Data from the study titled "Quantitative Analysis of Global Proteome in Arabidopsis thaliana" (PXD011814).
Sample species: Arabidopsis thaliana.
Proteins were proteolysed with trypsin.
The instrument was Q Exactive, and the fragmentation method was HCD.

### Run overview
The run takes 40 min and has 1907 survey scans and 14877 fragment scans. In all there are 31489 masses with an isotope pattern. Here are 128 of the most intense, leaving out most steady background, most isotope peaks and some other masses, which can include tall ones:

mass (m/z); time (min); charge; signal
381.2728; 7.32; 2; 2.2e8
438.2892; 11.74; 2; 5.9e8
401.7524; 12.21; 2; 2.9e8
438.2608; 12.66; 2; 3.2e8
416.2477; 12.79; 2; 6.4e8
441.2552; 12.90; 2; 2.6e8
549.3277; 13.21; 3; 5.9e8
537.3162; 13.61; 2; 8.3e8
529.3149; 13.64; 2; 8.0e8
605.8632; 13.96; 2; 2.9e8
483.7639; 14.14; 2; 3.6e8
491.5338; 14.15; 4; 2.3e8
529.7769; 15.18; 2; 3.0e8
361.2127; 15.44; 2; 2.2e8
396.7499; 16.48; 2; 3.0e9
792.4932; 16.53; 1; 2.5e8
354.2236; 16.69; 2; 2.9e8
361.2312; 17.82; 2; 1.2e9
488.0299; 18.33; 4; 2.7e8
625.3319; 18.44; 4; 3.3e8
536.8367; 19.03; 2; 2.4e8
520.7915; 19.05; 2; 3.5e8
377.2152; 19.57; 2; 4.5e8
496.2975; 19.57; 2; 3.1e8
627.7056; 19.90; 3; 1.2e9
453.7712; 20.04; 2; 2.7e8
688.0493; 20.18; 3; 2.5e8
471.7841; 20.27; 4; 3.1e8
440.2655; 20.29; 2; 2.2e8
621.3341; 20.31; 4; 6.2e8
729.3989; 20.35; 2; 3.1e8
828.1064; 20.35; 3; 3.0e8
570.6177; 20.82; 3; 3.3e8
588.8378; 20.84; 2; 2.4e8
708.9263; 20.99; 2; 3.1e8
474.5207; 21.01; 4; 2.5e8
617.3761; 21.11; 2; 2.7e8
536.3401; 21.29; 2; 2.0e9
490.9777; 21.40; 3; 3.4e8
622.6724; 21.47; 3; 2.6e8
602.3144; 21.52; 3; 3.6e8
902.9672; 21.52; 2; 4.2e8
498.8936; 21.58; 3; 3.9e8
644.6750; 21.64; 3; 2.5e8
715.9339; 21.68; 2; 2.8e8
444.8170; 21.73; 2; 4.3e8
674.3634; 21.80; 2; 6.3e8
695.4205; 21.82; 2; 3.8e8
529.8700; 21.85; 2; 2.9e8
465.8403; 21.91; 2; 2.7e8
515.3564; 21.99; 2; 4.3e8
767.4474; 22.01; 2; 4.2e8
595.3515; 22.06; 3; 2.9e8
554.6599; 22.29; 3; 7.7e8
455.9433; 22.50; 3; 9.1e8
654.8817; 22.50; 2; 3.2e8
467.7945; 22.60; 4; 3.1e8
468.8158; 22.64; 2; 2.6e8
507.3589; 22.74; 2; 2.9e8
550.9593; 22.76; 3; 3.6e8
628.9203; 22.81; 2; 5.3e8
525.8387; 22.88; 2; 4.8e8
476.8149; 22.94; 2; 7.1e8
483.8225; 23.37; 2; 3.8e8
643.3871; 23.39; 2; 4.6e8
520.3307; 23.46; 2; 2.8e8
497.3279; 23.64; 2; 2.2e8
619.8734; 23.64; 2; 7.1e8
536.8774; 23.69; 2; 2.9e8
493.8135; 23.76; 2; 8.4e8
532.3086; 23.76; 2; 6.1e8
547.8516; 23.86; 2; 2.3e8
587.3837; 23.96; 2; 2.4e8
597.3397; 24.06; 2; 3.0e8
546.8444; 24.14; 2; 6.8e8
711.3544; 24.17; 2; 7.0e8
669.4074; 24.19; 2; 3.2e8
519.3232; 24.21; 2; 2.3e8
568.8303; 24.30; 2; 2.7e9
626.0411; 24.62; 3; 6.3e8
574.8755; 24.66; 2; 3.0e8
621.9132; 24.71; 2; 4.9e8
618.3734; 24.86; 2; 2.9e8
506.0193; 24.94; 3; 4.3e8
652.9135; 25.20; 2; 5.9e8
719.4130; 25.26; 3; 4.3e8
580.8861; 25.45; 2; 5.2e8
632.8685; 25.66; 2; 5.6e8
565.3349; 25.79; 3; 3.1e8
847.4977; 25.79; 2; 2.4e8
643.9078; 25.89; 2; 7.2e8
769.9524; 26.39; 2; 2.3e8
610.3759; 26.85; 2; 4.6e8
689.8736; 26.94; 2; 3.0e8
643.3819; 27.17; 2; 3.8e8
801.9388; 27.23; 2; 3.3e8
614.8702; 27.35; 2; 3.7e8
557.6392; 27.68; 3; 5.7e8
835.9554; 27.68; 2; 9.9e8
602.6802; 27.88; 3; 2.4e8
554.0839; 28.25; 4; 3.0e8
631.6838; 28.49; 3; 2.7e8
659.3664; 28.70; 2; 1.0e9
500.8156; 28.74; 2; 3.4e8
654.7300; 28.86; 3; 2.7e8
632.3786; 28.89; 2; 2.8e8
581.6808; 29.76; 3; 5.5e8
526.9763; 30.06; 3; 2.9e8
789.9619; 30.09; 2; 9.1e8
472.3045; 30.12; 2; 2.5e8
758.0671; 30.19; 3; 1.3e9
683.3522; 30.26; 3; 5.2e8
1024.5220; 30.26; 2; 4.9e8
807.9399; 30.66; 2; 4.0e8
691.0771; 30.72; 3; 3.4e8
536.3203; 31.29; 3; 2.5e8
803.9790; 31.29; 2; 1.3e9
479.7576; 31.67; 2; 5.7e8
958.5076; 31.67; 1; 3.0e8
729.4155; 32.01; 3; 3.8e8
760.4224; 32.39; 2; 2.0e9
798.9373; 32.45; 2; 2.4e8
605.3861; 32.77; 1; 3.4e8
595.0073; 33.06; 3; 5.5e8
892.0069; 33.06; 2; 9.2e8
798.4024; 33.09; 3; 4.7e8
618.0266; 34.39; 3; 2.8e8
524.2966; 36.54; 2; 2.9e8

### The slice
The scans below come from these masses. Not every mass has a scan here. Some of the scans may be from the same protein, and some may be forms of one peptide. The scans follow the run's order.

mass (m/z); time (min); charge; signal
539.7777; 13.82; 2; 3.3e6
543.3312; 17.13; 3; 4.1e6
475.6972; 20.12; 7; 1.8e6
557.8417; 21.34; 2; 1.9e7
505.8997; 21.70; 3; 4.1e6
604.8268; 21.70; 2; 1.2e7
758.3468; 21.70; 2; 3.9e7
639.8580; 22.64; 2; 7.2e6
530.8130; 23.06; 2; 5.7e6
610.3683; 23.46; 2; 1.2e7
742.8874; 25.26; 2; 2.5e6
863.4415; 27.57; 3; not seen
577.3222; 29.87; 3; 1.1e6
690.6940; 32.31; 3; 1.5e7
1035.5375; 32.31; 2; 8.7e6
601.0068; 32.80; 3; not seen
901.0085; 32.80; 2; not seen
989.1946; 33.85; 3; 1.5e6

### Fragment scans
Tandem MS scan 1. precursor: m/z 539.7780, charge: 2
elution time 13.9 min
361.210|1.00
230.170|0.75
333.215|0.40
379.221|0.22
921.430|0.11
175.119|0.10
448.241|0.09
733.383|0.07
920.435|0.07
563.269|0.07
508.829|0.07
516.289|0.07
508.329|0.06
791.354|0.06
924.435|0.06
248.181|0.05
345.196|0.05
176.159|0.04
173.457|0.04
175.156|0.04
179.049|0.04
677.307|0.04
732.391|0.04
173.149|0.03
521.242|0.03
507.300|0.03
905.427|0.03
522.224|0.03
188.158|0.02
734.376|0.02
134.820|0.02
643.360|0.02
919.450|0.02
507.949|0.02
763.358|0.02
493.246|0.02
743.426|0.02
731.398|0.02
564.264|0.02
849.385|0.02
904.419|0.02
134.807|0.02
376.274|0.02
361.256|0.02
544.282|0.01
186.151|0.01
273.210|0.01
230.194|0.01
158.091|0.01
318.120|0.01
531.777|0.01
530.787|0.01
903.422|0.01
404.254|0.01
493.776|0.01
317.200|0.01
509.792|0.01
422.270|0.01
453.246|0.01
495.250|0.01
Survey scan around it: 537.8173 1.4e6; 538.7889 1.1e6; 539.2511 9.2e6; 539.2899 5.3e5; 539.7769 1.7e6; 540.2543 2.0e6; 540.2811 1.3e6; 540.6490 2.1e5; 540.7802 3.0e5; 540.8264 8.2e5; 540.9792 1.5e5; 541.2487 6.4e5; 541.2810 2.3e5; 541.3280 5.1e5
Leading candidate: (tmt)-SMDNNIR
Assignment confidence: likely
Source protein: ABC transporter C family member 1 (ABCC1, Q9C8G9) (or a close relative), if the peptide is right
Peak assignments: [(158.091, "y1-NH3"), (175.119, "y1"), (230.170, "intact tag"), (317.200, "b1"), (448.241, "b2"), (516.289, "y4"), (563.269, "b3"), (677.307, "b4"), (763.358, "a5"), (791.354, "b5")]

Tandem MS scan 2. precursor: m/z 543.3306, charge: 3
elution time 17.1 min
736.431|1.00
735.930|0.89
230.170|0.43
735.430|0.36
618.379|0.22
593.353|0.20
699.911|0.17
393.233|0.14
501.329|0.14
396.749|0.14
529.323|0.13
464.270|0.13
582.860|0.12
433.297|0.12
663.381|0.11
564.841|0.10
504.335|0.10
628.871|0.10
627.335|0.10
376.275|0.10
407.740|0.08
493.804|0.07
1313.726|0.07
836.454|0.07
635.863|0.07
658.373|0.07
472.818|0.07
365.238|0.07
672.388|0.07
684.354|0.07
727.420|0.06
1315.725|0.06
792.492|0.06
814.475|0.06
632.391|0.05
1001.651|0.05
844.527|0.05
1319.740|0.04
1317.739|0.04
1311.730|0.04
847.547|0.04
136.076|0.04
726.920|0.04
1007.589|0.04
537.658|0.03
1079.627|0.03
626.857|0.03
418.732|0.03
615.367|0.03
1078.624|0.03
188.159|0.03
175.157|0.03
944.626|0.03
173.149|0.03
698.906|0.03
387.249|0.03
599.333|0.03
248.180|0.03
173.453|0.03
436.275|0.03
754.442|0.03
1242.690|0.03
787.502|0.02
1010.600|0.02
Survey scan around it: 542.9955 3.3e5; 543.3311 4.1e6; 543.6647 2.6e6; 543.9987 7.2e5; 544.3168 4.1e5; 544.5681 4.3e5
Leading candidate: (tmt)-YAYGPNK(tmt)K(tmt)
Assignment confidence: near certain
Source protein: Trifunctional UDP-glucose 4,6-dehydratase/UDP-4-keto-6-deoxy-D-glucose 3,5-epimerase/UDP-4-keto-L-rhamnose-reductase RHM1 (RHM1, Q9SYM5)
Peak assignments: [(136.076, "immonium Y"), (230.170, "intact tag"), (365.238, "a1"), (376.275, "y1"), (393.233, "b1"), (436.275, "a2"), (464.270, "b2"), (472.818, "y4(2+)"), (501.329, "y5(2+)"), (537.658, "prec-NH3(3+)"), (582.860, "y6(2+)"), (599.333, "a3"), (618.379, "y7(2+)"), (626.857, "b7(2+)"), (627.335, "b3"), (684.354, "b4"), (944.626, "y4"), (1001.651, "y5")]

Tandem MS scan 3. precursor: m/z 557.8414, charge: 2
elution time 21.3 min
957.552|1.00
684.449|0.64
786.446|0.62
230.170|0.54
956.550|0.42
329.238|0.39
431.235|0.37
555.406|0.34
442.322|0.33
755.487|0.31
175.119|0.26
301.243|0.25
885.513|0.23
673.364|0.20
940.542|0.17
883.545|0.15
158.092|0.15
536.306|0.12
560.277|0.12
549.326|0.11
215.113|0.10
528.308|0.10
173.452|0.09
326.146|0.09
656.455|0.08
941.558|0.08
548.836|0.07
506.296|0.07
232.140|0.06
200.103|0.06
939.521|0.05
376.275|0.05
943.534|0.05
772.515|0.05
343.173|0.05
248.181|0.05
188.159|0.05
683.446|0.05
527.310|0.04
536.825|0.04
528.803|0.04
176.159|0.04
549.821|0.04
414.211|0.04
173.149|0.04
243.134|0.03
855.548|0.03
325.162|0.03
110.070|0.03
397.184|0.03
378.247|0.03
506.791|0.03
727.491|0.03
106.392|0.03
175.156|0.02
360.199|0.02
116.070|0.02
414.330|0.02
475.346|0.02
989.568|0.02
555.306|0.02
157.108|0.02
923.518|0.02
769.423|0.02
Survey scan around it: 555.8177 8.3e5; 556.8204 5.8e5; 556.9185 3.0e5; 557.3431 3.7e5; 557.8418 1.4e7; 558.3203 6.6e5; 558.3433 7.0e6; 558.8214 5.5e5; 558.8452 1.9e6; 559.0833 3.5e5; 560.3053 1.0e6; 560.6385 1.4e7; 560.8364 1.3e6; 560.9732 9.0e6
Leading candidate: (tmt)-VLLEAQGR
Assignment confidence: near certain
Source protein: AP-1 complex subunit mu-2 (AP1M2, O22715)
Peak assignments: [(157.108, "y1-H2O"), (158.092, "y1-NH3"), (175.119, "y1"), (200.103, "AQ internal"), (215.113, "y2-NH3"), (230.170, "intact tag"), (232.140, "y2"), (243.134, "LE internal"), (301.243, "a1"), (329.238, "b1"), (343.173, "y3-NH3"), (360.199, "y3"), (414.211, "y4-NH3"), (414.330, "a2"), (431.235, "y4"), (442.322, "b2"), (548.836, "prec-H2O(2+)"), (549.326, "prec-NH3(2+)"), (555.406, "b3"), (560.277, "y5"), (656.455, "a4"), (673.364, "y6"), (684.449, "b4"), (727.491, "a5"), (755.487, "b5"), (769.423, "y7-NH3"), (786.446, "y7"), (855.548, "a6"), (883.545, "b6")]

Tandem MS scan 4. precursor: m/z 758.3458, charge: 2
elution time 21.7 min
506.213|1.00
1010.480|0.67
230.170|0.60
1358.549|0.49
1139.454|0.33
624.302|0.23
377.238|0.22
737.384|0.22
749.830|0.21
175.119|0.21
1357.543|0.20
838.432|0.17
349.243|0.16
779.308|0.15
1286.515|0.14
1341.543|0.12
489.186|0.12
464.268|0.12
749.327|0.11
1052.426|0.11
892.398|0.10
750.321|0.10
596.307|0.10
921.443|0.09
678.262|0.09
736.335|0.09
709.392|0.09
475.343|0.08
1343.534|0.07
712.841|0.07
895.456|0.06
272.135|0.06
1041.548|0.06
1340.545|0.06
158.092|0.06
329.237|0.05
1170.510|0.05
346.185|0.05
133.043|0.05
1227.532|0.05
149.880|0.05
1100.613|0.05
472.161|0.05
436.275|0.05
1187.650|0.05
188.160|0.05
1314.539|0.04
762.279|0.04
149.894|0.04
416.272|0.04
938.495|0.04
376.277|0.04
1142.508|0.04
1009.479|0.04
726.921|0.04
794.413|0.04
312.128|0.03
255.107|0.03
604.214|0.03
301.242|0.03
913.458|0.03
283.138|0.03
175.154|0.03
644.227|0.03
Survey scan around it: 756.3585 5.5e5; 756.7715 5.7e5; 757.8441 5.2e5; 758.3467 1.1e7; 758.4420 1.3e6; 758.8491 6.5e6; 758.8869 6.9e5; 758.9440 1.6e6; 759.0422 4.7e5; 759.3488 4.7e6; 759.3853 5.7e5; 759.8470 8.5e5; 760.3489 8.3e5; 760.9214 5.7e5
Leading candidate: (tmt)-FSC(cam)LTGDC(cam)GNR
Assignment confidence: near certain
Source protein: Pathogenesis-related thaumatin superfamily protein (At2g28790, A0A1P8B068)
Peak assignments: [(133.043, "immonium C(cam)"), (158.092, "y1-NH3"), (175.119, "y1"), (230.170, "intact tag"), (272.135, "y2-NH3"), (346.185, "y3"), (349.243, "a1"), (377.238, "b1"), (436.275, "a2"), (464.268, "b2"), (489.186, "y4-NH3"), (506.213, "y4"), (596.307, "a3"), (604.214, "y5-NH3"), (624.302, "b3"), (678.262, "y6"), (709.392, "a4"), (737.384, "b4"), (749.830, "prec-NH3(2+)"), (762.279, "y7-NH3"), (779.308, "y7"), (838.432, "b5"), (892.398, "y8"), (895.456, "b6"), (1010.480, "b7"), (1052.426, "y9"), (1139.454, "y10"), (1170.510, "b8"), (1227.532, "b9")]

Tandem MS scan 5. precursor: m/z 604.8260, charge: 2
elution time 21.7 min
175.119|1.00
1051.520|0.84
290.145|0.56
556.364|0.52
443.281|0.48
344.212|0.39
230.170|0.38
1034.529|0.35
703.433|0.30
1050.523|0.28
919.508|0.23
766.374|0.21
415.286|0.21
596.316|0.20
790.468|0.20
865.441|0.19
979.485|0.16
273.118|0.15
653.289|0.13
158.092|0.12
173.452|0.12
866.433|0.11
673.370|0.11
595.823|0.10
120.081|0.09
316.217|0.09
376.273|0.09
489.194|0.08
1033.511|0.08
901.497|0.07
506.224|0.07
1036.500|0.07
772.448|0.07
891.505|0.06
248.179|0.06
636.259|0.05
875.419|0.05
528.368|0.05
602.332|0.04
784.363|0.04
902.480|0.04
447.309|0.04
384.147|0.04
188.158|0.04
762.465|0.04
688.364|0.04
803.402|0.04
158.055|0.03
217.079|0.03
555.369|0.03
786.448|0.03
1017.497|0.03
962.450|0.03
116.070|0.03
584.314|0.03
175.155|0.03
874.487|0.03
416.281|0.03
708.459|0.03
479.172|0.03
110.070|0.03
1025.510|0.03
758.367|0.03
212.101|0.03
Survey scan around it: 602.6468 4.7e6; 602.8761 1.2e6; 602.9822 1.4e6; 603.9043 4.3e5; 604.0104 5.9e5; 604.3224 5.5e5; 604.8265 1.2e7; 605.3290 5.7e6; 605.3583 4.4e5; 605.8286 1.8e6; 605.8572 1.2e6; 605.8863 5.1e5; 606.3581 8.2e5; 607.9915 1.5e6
Leading candidate: (tmt)-NVIFSEDR
Assignment confidence: near certain
Source protein: Magnesium-chelatase subunit ChlD, chloroplastic (CHLD, Q9SJE1)
Peak assignments: [(120.081, "immonium F"), (158.092, "y1-NH3"), (175.119, "y1"), (230.170, "intact tag"), (273.118, "y2-NH3"), (290.145, "y2"), (316.217, "a1"), (344.212, "b1"), (415.286, "a2"), (443.281, "b2"), (489.194, "y4-NH3"), (506.224, "y4"), (528.368, "a3"), (556.364, "b3"), (595.823, "prec-H2O(2+)"), (596.316, "prec-NH3(2+)"), (636.259, "y5-NH3"), (653.289, "y5"), (703.433, "b4"), (762.465, "a5"), (766.374, "y6"), (772.448, "b5-H2O"), (790.468, "b5"), (865.441, "y7"), (901.497, "b6-H2O"), (902.480, "b6-NH3"), (919.508, "b6"), (1034.529, "b7")]

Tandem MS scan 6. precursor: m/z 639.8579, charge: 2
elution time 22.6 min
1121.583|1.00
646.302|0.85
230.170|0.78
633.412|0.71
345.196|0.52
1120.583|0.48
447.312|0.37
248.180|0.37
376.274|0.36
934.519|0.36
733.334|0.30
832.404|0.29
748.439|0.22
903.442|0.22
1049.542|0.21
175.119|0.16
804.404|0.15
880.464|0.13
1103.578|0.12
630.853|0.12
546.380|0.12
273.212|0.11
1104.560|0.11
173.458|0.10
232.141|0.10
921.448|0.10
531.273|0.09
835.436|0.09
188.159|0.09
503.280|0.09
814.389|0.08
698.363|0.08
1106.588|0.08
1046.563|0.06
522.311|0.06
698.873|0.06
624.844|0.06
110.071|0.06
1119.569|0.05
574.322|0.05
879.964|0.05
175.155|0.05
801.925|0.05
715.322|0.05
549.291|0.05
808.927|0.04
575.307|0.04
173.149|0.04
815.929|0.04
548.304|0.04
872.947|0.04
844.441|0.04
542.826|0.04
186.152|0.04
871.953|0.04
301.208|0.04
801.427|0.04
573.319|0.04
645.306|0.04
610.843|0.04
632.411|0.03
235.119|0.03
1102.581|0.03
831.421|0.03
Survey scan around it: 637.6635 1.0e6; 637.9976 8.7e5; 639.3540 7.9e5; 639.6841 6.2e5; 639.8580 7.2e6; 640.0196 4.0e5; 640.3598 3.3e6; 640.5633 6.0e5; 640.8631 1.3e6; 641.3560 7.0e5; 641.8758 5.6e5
Leading candidate: (tmt)-DWDSVAK(tmt)
Assignment confidence: near certain
Source protein: Transmembrane emp24 domain-containing protein p24delta5 (At1g21900, Q8RWM6) (or a close relative)
Peak assignments: [(230.170, "intact tag"), (345.196, "b1"), (376.274, "y1"), (447.312, "y2"), (503.280, "a2"), (531.273, "b2"), (546.380, "y3"), (630.853, "prec-H2O(2+)"), (633.412, "y4"), (646.302, "b3"), (715.322, "b4-H2O"), (733.334, "b4"), (748.439, "y5"), (804.404, "a5"), (814.389, "b5-H2O"), (832.404, "b5"), (903.442, "b6"), (934.519, "y6")]

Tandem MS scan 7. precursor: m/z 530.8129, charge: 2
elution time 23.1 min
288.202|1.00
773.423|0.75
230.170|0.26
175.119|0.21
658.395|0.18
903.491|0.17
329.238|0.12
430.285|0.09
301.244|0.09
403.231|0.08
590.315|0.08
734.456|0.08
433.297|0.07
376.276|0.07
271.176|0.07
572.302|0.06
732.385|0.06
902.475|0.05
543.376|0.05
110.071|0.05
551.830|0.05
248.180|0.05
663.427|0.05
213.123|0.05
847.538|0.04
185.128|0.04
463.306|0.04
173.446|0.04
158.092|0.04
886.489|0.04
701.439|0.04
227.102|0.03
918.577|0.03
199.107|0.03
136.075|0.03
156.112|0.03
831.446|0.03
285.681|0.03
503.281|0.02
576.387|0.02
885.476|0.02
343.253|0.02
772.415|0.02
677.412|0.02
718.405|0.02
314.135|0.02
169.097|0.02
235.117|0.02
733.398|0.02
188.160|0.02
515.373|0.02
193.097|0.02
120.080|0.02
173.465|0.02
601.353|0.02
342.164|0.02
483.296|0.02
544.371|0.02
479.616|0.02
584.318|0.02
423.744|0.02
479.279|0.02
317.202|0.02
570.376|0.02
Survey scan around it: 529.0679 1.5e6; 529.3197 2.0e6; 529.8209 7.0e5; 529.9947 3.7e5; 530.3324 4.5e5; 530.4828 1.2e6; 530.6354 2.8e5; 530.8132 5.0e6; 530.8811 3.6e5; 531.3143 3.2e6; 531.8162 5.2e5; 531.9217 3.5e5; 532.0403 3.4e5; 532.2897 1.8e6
Leading candidate: (tmt)-VTIDDLR
Assignment confidence: very likely
Source protein: Magnesium-chelatase subunit ChlD, chloroplastic (CHLD, Q9SJE1)
Peak assignments: [(158.092, "y1-NH3"), (175.119, "y1"), (230.170, "intact tag"), (271.176, "y2-NH3"), (288.202, "y2"), (301.244, "a1"), (329.238, "b1"), (403.231, "y3"), (430.285, "b2"), (515.373, "a3"), (658.395, "b4"), (732.385, "y6"), (773.423, "b5")]

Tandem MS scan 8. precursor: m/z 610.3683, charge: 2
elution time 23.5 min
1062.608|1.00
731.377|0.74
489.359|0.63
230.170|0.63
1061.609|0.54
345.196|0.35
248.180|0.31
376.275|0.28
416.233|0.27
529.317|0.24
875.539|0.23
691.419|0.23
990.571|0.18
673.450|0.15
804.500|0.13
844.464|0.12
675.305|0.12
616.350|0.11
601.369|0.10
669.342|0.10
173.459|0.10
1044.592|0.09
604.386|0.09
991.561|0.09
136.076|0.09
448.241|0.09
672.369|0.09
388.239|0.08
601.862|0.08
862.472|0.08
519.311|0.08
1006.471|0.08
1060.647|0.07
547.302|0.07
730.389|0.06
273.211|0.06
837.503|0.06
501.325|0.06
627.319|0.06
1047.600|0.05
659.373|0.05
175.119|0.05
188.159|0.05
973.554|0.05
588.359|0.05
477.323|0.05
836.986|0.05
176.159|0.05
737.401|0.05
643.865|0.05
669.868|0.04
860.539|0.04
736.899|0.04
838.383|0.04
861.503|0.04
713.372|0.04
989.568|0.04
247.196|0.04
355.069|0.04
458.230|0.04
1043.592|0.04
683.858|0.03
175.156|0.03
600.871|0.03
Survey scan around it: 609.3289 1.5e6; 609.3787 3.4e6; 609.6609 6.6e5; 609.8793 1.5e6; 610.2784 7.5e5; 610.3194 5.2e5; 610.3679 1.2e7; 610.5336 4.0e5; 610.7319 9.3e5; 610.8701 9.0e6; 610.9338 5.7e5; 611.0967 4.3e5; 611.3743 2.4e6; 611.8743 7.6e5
Leading candidate: (tmt)-DALSDLK(tmt)
Assignment confidence: near certain
Source protein: Magnesium-chelatase subunit ChlD, chloroplastic (CHLD, Q9SJE1)
Peak assignments: [(230.170, "intact tag"), (345.196, "b1"), (376.275, "y1"), (388.239, "a2"), (416.233, "b2"), (489.359, "y2"), (501.325, "a3"), (529.317, "b3"), (601.369, "prec-H2O(2+)"), (604.386, "y3"), (616.350, "b4"), (691.419, "y4"), (713.372, "b5-H2O"), (731.377, "b5"), (804.500, "y5"), (844.464, "b6"), (875.539, "y6")]

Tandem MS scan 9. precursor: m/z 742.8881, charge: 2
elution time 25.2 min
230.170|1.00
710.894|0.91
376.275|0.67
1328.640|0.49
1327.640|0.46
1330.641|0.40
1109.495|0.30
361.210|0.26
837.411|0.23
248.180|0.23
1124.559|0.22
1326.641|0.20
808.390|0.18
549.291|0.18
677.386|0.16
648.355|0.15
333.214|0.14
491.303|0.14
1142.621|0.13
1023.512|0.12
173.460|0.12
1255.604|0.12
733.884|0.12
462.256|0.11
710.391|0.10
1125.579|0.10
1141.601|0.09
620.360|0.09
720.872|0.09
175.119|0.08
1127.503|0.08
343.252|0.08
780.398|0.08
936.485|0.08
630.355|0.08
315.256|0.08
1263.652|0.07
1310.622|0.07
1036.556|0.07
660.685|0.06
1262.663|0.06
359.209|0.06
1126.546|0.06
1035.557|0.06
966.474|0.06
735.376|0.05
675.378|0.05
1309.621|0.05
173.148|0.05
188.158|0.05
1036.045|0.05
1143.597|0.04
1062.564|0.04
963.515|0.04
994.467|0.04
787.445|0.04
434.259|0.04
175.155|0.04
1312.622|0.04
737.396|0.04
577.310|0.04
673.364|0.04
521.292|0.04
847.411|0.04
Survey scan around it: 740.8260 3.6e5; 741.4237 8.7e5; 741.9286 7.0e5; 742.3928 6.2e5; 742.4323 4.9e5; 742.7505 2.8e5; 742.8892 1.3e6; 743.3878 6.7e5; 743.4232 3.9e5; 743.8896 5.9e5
Leading candidate: (tmt)-MTSVC(cam)WDK(tmt)
Assignment confidence: near certain
Source protein: Mitochondrial import inner membrane translocase subunit TIM8 (TIM8, Q9XGY4)
Peak assignments: [(230.170, "intact tag"), (333.214, "a1"), (361.210, "b1"), (376.275, "y1"), (434.259, "a2"), (462.256, "b2"), (491.303, "y2"), (521.292, "a3"), (549.291, "b3"), (620.360, "a4"), (630.355, "b4-H2O"), (648.355, "b4"), (677.386, "y3"), (733.884, "prec-H2O(2+)"), (780.398, "a5"), (808.390, "b5"), (837.411, "y4"), (936.485, "y5"), (966.474, "a6"), (994.467, "b6"), (1023.512, "y6"), (1109.495, "b7"), (1124.559, "y7")]

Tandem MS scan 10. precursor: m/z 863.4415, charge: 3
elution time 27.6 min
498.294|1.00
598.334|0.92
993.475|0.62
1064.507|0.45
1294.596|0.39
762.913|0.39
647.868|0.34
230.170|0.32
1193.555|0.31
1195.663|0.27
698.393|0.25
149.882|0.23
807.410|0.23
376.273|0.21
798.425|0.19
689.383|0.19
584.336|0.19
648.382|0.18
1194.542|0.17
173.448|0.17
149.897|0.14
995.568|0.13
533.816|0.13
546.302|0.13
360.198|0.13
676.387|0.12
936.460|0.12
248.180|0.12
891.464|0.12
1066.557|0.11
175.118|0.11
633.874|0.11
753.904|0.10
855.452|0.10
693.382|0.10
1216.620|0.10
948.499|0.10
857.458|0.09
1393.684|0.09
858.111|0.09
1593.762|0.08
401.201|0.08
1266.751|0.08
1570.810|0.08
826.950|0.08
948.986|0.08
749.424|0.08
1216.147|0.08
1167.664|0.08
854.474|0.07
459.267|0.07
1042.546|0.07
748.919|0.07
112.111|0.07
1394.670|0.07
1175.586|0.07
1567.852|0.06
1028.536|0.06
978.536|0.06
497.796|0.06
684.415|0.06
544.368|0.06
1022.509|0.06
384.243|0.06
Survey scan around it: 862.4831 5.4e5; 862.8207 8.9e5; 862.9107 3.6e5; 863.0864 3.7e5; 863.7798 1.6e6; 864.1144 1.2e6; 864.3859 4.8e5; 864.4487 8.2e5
Leading candidate: (tmt)-RNPLGLDAEVTEAGENFSVGQR
Assignment confidence: very likely
Source protein: ABC transporter C family member 1 (ABCC1, Q9C8G9)
Peak assignments: [(175.118, "y1"), (230.170, "intact tag"), (360.198, "y3"), (384.243, "b5(2+)"), (401.201, "AEVT internal"), (459.267, "y4"), (498.294, "b7(2+)"), (533.816, "b8(2+)"), (546.302, "y5"), (598.334, "b9(2+)"), (647.868, "b10(2+)"), (689.383, "b11-H2O(2+)"), (698.393, "b11(2+)"), (753.904, "b12-H2O(2+)"), (762.913, "b12(2+)"), (798.425, "b13(2+)"), (807.410, "y7"), (826.950, "b14(2+)"), (857.458, "prec-H2O(3+)"), (891.464, "b15(2+)"), (936.460, "y8"), (948.499, "b16(2+)"), (993.475, "y9"), (995.568, "b7"), (1064.507, "y10"), (1167.664, "a9"), (1193.555, "y11"), (1195.663, "b9"), (1294.596, "y12"), (1393.684, "y13"), (1593.762, "y15")]

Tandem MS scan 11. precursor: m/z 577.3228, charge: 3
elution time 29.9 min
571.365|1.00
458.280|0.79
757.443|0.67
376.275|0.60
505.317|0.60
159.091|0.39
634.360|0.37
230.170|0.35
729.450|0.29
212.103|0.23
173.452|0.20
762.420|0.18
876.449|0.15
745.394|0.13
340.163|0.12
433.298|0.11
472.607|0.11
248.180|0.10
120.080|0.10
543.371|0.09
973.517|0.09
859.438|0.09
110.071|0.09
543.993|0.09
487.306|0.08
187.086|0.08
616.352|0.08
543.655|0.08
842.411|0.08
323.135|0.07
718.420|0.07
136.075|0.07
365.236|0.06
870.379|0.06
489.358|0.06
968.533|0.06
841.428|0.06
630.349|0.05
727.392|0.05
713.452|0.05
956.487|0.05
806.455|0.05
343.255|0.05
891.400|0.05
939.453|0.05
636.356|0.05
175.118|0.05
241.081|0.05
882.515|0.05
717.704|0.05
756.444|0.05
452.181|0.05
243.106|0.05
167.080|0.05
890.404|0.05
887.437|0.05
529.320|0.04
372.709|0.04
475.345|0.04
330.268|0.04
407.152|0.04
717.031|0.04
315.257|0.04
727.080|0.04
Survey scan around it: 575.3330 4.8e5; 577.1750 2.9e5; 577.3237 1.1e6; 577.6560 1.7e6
Leading candidate: (tmt)-IDLWPNQEEK(tmt)
Assignment confidence: near certain
Source protein: hypothetical protein (AT9943_LOCUS2717, A0A7G2E0N1)
Peak assignments: [(159.091, "immonium W"), (212.103, "PN internal"), (230.170, "intact tag"), (243.106, "NQ internal"), (315.257, "a1"), (340.163, "PNQ internal"), (343.255, "b1"), (372.709, "y4-H2O(2+)"), (376.275, "y1"), (458.280, "b2"), (487.306, "y2-H2O"), (505.317, "y2"), (543.371, "a3"), (571.365, "b3"), (616.352, "y3-H2O"), (634.360, "y3"), (729.450, "a4"), (745.394, "y4-NH3"), (757.443, "b4"), (762.420, "y4"), (859.438, "y5-NH3"), (956.487, "y6-NH3"), (968.533, "b6"), (973.517, "y6")]

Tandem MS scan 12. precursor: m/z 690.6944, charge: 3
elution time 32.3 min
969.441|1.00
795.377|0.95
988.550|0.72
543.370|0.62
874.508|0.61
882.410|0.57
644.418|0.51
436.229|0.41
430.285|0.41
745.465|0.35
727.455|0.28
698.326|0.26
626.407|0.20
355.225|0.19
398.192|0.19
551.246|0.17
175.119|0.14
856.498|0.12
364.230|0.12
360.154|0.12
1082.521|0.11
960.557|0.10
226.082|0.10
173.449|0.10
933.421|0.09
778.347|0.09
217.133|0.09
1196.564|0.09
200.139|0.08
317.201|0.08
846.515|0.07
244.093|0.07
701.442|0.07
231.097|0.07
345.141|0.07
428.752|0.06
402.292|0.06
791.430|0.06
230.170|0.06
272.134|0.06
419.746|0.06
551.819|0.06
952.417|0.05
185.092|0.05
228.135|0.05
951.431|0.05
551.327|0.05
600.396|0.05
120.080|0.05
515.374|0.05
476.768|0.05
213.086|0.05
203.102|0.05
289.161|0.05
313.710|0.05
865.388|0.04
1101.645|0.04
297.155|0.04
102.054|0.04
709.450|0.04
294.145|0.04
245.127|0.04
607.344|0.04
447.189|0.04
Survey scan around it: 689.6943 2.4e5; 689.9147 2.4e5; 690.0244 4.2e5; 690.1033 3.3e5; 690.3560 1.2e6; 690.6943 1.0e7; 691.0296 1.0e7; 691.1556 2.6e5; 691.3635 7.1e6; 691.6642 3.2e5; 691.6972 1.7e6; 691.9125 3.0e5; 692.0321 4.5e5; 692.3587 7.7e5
Leading candidate: (tmt)-SIITTENLSSPFDFNR
Assignment confidence: near certain
Source protein: Probable calcium-binding protein CML14 (CML14, Q8VZ50)
Peak assignments: [(102.054, "immonium E"), (120.080, "immonium F"), (175.119, "y1"), (185.092, "SP internal"), (200.139, "NL-CO internal"), (203.102, "TT internal"), (213.086, "TE-H2O internal"), (217.133, "PF-CO internal"), (226.082, "EN-H2O internal"), (228.135, "NL internal"), (230.170, "intact tag"), (231.097, "TE internal"), (244.093, "EN internal"), (245.127, "PF internal"), (272.134, "y2-NH3"), (289.161, "y2"), (317.201, "b1"), (345.141, "TEN internal"), (360.154, "PFD internal"), (398.192, "y6(2+)"), (402.292, "a2"), (430.285, "b2"), (436.229, "y3"), (447.189, "SPFD internal"), (515.374, "a3"), (543.370, "b3"), (626.407, "b4-H2O"), (644.418, "b4"), (698.326, "y5"), (727.455, "b5-H2O"), (745.465, "b5"), (778.347, "y6-NH3"), (795.377, "y6"), (846.515, "a6"), (856.498, "b6-H2O"), (865.388, "y7-NH3"), (874.508, "b6"), (882.410, "y7"), (951.431, "y8-H2O"), (952.417, "y8-NH3"), (960.557, "a7"), (969.441, "y8"), (988.550, "b7"), (1082.521, "y9"), (1196.564, "y10")]

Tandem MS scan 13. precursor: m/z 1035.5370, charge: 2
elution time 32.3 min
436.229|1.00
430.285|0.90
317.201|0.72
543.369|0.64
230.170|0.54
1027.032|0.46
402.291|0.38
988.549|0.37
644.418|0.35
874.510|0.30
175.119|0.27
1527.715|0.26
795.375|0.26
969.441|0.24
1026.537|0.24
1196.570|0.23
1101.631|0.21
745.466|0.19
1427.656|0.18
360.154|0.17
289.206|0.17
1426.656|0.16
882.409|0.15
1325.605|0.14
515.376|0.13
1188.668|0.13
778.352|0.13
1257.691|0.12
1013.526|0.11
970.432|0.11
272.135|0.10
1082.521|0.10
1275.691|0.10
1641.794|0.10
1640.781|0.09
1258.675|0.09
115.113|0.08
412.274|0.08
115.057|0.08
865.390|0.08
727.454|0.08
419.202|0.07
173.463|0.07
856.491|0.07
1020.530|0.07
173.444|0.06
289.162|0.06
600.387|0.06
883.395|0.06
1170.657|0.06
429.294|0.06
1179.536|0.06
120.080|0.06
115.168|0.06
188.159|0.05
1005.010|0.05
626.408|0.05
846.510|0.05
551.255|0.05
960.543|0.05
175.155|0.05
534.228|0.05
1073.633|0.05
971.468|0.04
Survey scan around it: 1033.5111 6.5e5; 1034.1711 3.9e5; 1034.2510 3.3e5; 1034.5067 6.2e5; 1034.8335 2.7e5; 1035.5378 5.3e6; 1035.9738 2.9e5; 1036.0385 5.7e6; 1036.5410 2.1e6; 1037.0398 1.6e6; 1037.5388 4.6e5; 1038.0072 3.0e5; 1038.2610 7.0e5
Same neutral mass as scan 12, at another charge and at about the same time. The peaks in common include that scan's y1, y2, y3, y6, y7, y8, y9 and y10.
Leading candidate: (tmt)-SIITTENLSSPFDFNR
Assignment confidence: near certain
Source protein: Probable calcium-binding protein CML14 (CML14, Q8VZ50)
Peak assignments: [(120.080, "immonium F"), (175.119, "y1"), (230.170, "intact tag"), (272.135, "y2-NH3"), (289.162, "y2"), (289.206, "a1"), (317.201, "b1"), (360.154, "PFD internal"), (402.291, "a2"), (412.274, "b2-H2O"), (419.202, "y3-NH3"), (430.285, "b2"), (436.229, "y3"), (515.376, "a3"), (534.228, "y4-NH3"), (543.369, "b3"), (551.255, "y4"), (626.408, "b4-H2O"), (644.418, "b4"), (727.454, "b5-H2O"), (745.466, "b5"), (778.352, "y6-NH3"), (795.375, "y6"), (846.510, "a6"), (856.491, "b6-H2O"), (865.390, "y7-NH3"), (874.510, "b6"), (882.409, "y7"), (969.441, "y8"), (988.549, "b7"), (1026.537, "prec-H2O(2+)"), (1027.032, "prec-NH3(2+)"), (1073.633, "a8"), (1082.521, "y9"), (1101.631, "b8"), (1170.657, "b9-H2O"), (1179.536, "y10-NH3"), (1188.668, "b9"), (1196.570, "y10"), (1257.691, "b10-H2O"), (1258.675, "b10-NH3"), (1275.691, "b10"), (1325.605, "y11"), (1426.656, "y12"), (1427.656, "y12 M+1"), (1527.715, "y13"), (1640.781, "y14"), (1641.794, "y14 M+1")]

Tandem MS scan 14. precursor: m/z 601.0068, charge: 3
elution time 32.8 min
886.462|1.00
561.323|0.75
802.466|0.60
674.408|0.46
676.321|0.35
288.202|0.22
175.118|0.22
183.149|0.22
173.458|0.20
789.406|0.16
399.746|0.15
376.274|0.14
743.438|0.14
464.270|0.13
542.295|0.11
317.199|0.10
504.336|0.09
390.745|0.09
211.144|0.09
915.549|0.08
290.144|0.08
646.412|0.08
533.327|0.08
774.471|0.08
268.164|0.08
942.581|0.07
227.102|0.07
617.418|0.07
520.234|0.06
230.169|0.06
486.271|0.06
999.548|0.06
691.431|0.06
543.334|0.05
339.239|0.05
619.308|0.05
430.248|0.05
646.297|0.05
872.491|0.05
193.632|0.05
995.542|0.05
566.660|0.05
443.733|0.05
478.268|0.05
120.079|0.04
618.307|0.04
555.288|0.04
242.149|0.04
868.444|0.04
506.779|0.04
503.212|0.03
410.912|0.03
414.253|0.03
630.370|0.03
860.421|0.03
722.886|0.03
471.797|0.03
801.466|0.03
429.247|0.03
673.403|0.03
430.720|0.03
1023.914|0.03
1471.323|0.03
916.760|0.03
Leading candidate: (tmt)-SPFIQIPLGVTEDR
Assignment confidence: near certain
Source protein: Magnesium-chelatase subunit ChlD, chloroplastic (CHLD, Q9SJE1)
Peak assignments: [(120.079, "immonium F"), (175.118, "y1"), (183.149, "IP-CO internal"), (211.144, "IP internal"), (230.169, "intact tag"), (242.149, "IQ internal"), (268.164, "PLG internal"), (290.144, "y2"), (317.199, "b1"), (414.253, "b2"), (443.733, "y8(2+)"), (486.271, "PFIQ internal"), (503.212, "y4-NH3"), (520.234, "y4"), (533.327, "a3"), (561.323, "b3"), (619.308, "y5"), (646.412, "a4"), (674.408, "b4"), (676.321, "y6"), (774.471, "a5"), (789.406, "y7"), (802.466, "b5"), (868.444, "y8-H2O"), (886.462, "y8"), (915.549, "b6"), (999.548, "y9")]

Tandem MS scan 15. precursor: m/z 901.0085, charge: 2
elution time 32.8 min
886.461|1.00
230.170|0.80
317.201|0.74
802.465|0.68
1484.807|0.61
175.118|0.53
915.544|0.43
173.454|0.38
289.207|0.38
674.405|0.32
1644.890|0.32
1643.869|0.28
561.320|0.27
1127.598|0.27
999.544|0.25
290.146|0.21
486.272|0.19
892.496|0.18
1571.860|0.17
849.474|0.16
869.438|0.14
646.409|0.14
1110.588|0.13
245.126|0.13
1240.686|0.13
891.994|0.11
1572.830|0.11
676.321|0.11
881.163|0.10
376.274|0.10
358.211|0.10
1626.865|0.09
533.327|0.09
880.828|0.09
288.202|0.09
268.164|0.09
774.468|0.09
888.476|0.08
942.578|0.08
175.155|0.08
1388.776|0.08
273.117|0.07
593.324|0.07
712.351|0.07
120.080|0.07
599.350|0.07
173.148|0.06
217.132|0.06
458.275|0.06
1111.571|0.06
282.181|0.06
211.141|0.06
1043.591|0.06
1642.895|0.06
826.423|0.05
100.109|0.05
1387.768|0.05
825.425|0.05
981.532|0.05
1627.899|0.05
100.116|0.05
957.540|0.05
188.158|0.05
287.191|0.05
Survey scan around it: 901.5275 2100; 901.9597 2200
The same neutral mass as scan 14, at another charge and at about the same time. The peaks in common include scan 14's b4, b5, b6, y1, y2, y6, y8 and y9.
Leading candidate: (tmt)-SPFIQIPLGVTEDR
Assignment confidence: near certain
Source protein: Magnesium-chelatase subunit ChlD, chloroplastic (CHLD, Q9SJE1)
Peak assignments: [(120.080, "immonium F"), (175.118, "y1"), (217.132, "PF-CO internal"), (230.170, "intact tag"), (245.126, "PF internal"), (268.164, "PLG internal"), (273.117, "y2-NH3"), (289.207, "a1"), (290.146, "y2"), (317.201, "b1"), (358.211, "PFI internal"), (486.272, "PFIQ internal"), (533.327, "a3"), (561.320, "b3"), (599.350, "PFIQI internal"), (646.409, "a4"), (674.405, "b4"), (676.321, "y6"), (774.468, "a5"), (802.465, "b5"), (869.438, "y8-NH3"), (886.461, "y8"), (891.994, "prec-H2O(2+)"), (892.496, "prec-NH3(2+)"), (915.544, "b6"), (981.532, "y9-H2O"), (999.544, "y9"), (1127.598, "y10"), (1240.686, "y11"), (1484.807, "y13")]

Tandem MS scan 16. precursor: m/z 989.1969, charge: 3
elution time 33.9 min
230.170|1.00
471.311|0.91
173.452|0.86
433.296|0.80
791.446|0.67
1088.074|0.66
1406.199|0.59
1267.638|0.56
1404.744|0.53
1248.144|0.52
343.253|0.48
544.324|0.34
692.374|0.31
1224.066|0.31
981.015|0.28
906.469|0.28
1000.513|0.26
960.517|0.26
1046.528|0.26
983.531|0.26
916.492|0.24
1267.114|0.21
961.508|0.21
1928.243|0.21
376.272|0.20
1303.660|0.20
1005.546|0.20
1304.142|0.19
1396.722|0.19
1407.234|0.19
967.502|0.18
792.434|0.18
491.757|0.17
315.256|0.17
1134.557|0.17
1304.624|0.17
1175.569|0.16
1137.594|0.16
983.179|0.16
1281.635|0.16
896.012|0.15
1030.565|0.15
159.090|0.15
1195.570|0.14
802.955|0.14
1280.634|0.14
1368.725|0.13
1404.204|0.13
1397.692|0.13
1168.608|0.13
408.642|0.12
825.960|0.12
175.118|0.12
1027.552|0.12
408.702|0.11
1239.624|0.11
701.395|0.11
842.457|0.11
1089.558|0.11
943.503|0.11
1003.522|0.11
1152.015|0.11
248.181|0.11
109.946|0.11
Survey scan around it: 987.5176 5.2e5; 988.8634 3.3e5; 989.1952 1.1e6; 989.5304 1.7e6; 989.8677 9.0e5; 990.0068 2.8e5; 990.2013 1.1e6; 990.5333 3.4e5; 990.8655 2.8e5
Leading candidate: (tmt)-LQPSEFDEWIK(tmt)EVDVGSDGK(tmt)
Assignment confidence: near certain
Source protein: Probable calcium-binding protein CML14 (CML14, Q8VZ50)
Peak assignments: [(159.090, "immonium W"), (230.170, "intact tag"), (315.256, "a1"), (343.253, "b1"), (376.272, "y1"), (433.296, "y2"), (471.311, "b2"), (692.374, "y5"), (701.395, "K(tmt)EVD internal"), (791.446, "y6"), (802.955, "y11(2+)"), (896.012, "y12(2+)"), (906.469, "y7"), (916.492, "b11(2+)"), (960.517, "y13(2+)"), (981.015, "b12(2+)"), (983.179, "prec-H2O(3+)"), (983.531, "prec-NH3(3+)"), (1005.546, "y8"), (1030.565, "b13(2+)"), (1046.528, "b7"), (1088.074, "b14(2+)"), (1137.594, "b15(2+)"), (1175.569, "b8"), (1239.624, "y18-NH3(2+)"), (1248.144, "y18(2+)"), (1303.660, "y19-NH3(2+)")]

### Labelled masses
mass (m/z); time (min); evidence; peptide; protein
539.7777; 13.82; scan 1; (tmt)-SMDNNIR (uncertain); ABCC1 (or a close relative), if the peptide is right
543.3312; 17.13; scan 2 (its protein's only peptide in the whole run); (tmt)-YAYGPNK(tmt)K(tmt); RHM1 (rests on one peptide)
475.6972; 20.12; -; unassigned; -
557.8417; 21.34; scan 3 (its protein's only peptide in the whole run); (tmt)-VLLEAQGR; AP1M2 (rests on one peptide)
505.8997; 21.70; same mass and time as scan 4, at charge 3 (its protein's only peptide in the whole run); (tmt)-FSC(cam)LTGDC(cam)GNR; Pathogenesis-related thaumatin superfamily protein (A0A1P8B068) (rests on one peptide)
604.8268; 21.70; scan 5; (tmt)-NVIFSEDR; CHLD
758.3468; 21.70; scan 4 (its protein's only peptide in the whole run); (tmt)-FSC(cam)LTGDC(cam)GNR; Pathogenesis-related thaumatin superfamily protein (A0A1P8B068) (rests on one peptide)
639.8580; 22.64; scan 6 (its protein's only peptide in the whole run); (tmt)-DWDSVAK(tmt); At1g21900 (or a close relative) (rests on one peptide)
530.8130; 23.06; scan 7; (tmt)-VTIDDLR; CHLD
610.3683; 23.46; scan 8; (tmt)-DALSDLK(tmt); CHLD
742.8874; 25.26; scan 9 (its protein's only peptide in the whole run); (tmt)-MTSVC(cam)WDK(tmt); TIM8 (rests on one peptide)
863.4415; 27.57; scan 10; (tmt)-RNPLGLDAEVTEAGENFSVGQR; ABCC1
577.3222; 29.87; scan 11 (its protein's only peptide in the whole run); (tmt)-IDLWPNQEEK(tmt); hypothetical protein (A0A7G2E0N1) (rests on one peptide)
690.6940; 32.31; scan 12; (tmt)-SIITTENLSSPFDFNR; CML14
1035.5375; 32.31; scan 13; (tmt)-SIITTENLSSPFDFNR; CML14
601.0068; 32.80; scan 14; (tmt)-SPFIQIPLGVTEDR; CHLD
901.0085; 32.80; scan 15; (tmt)-SPFIQIPLGVTEDR; CHLD
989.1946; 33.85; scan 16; (tmt)-LQPSEFDEWIK(tmt)EVDVGSDGK(tmt); CML14

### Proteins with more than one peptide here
- Scans 5, 7, 8, 14 and 15: 4 peptides of Magnesium-chelatase subunit ChlD, chloroplastic (CHLD, Q9SJE1). These scans cover residues 175-188, 381-387, 489-496 and 752-758 of its 760 residues.
- Scans 12, 13 and 16: 2 peptides of Probable calcium-binding protein CML14 (CML14, Q8VZ50). These scans cover residues 52-67 and 116-135 of its 148 residues.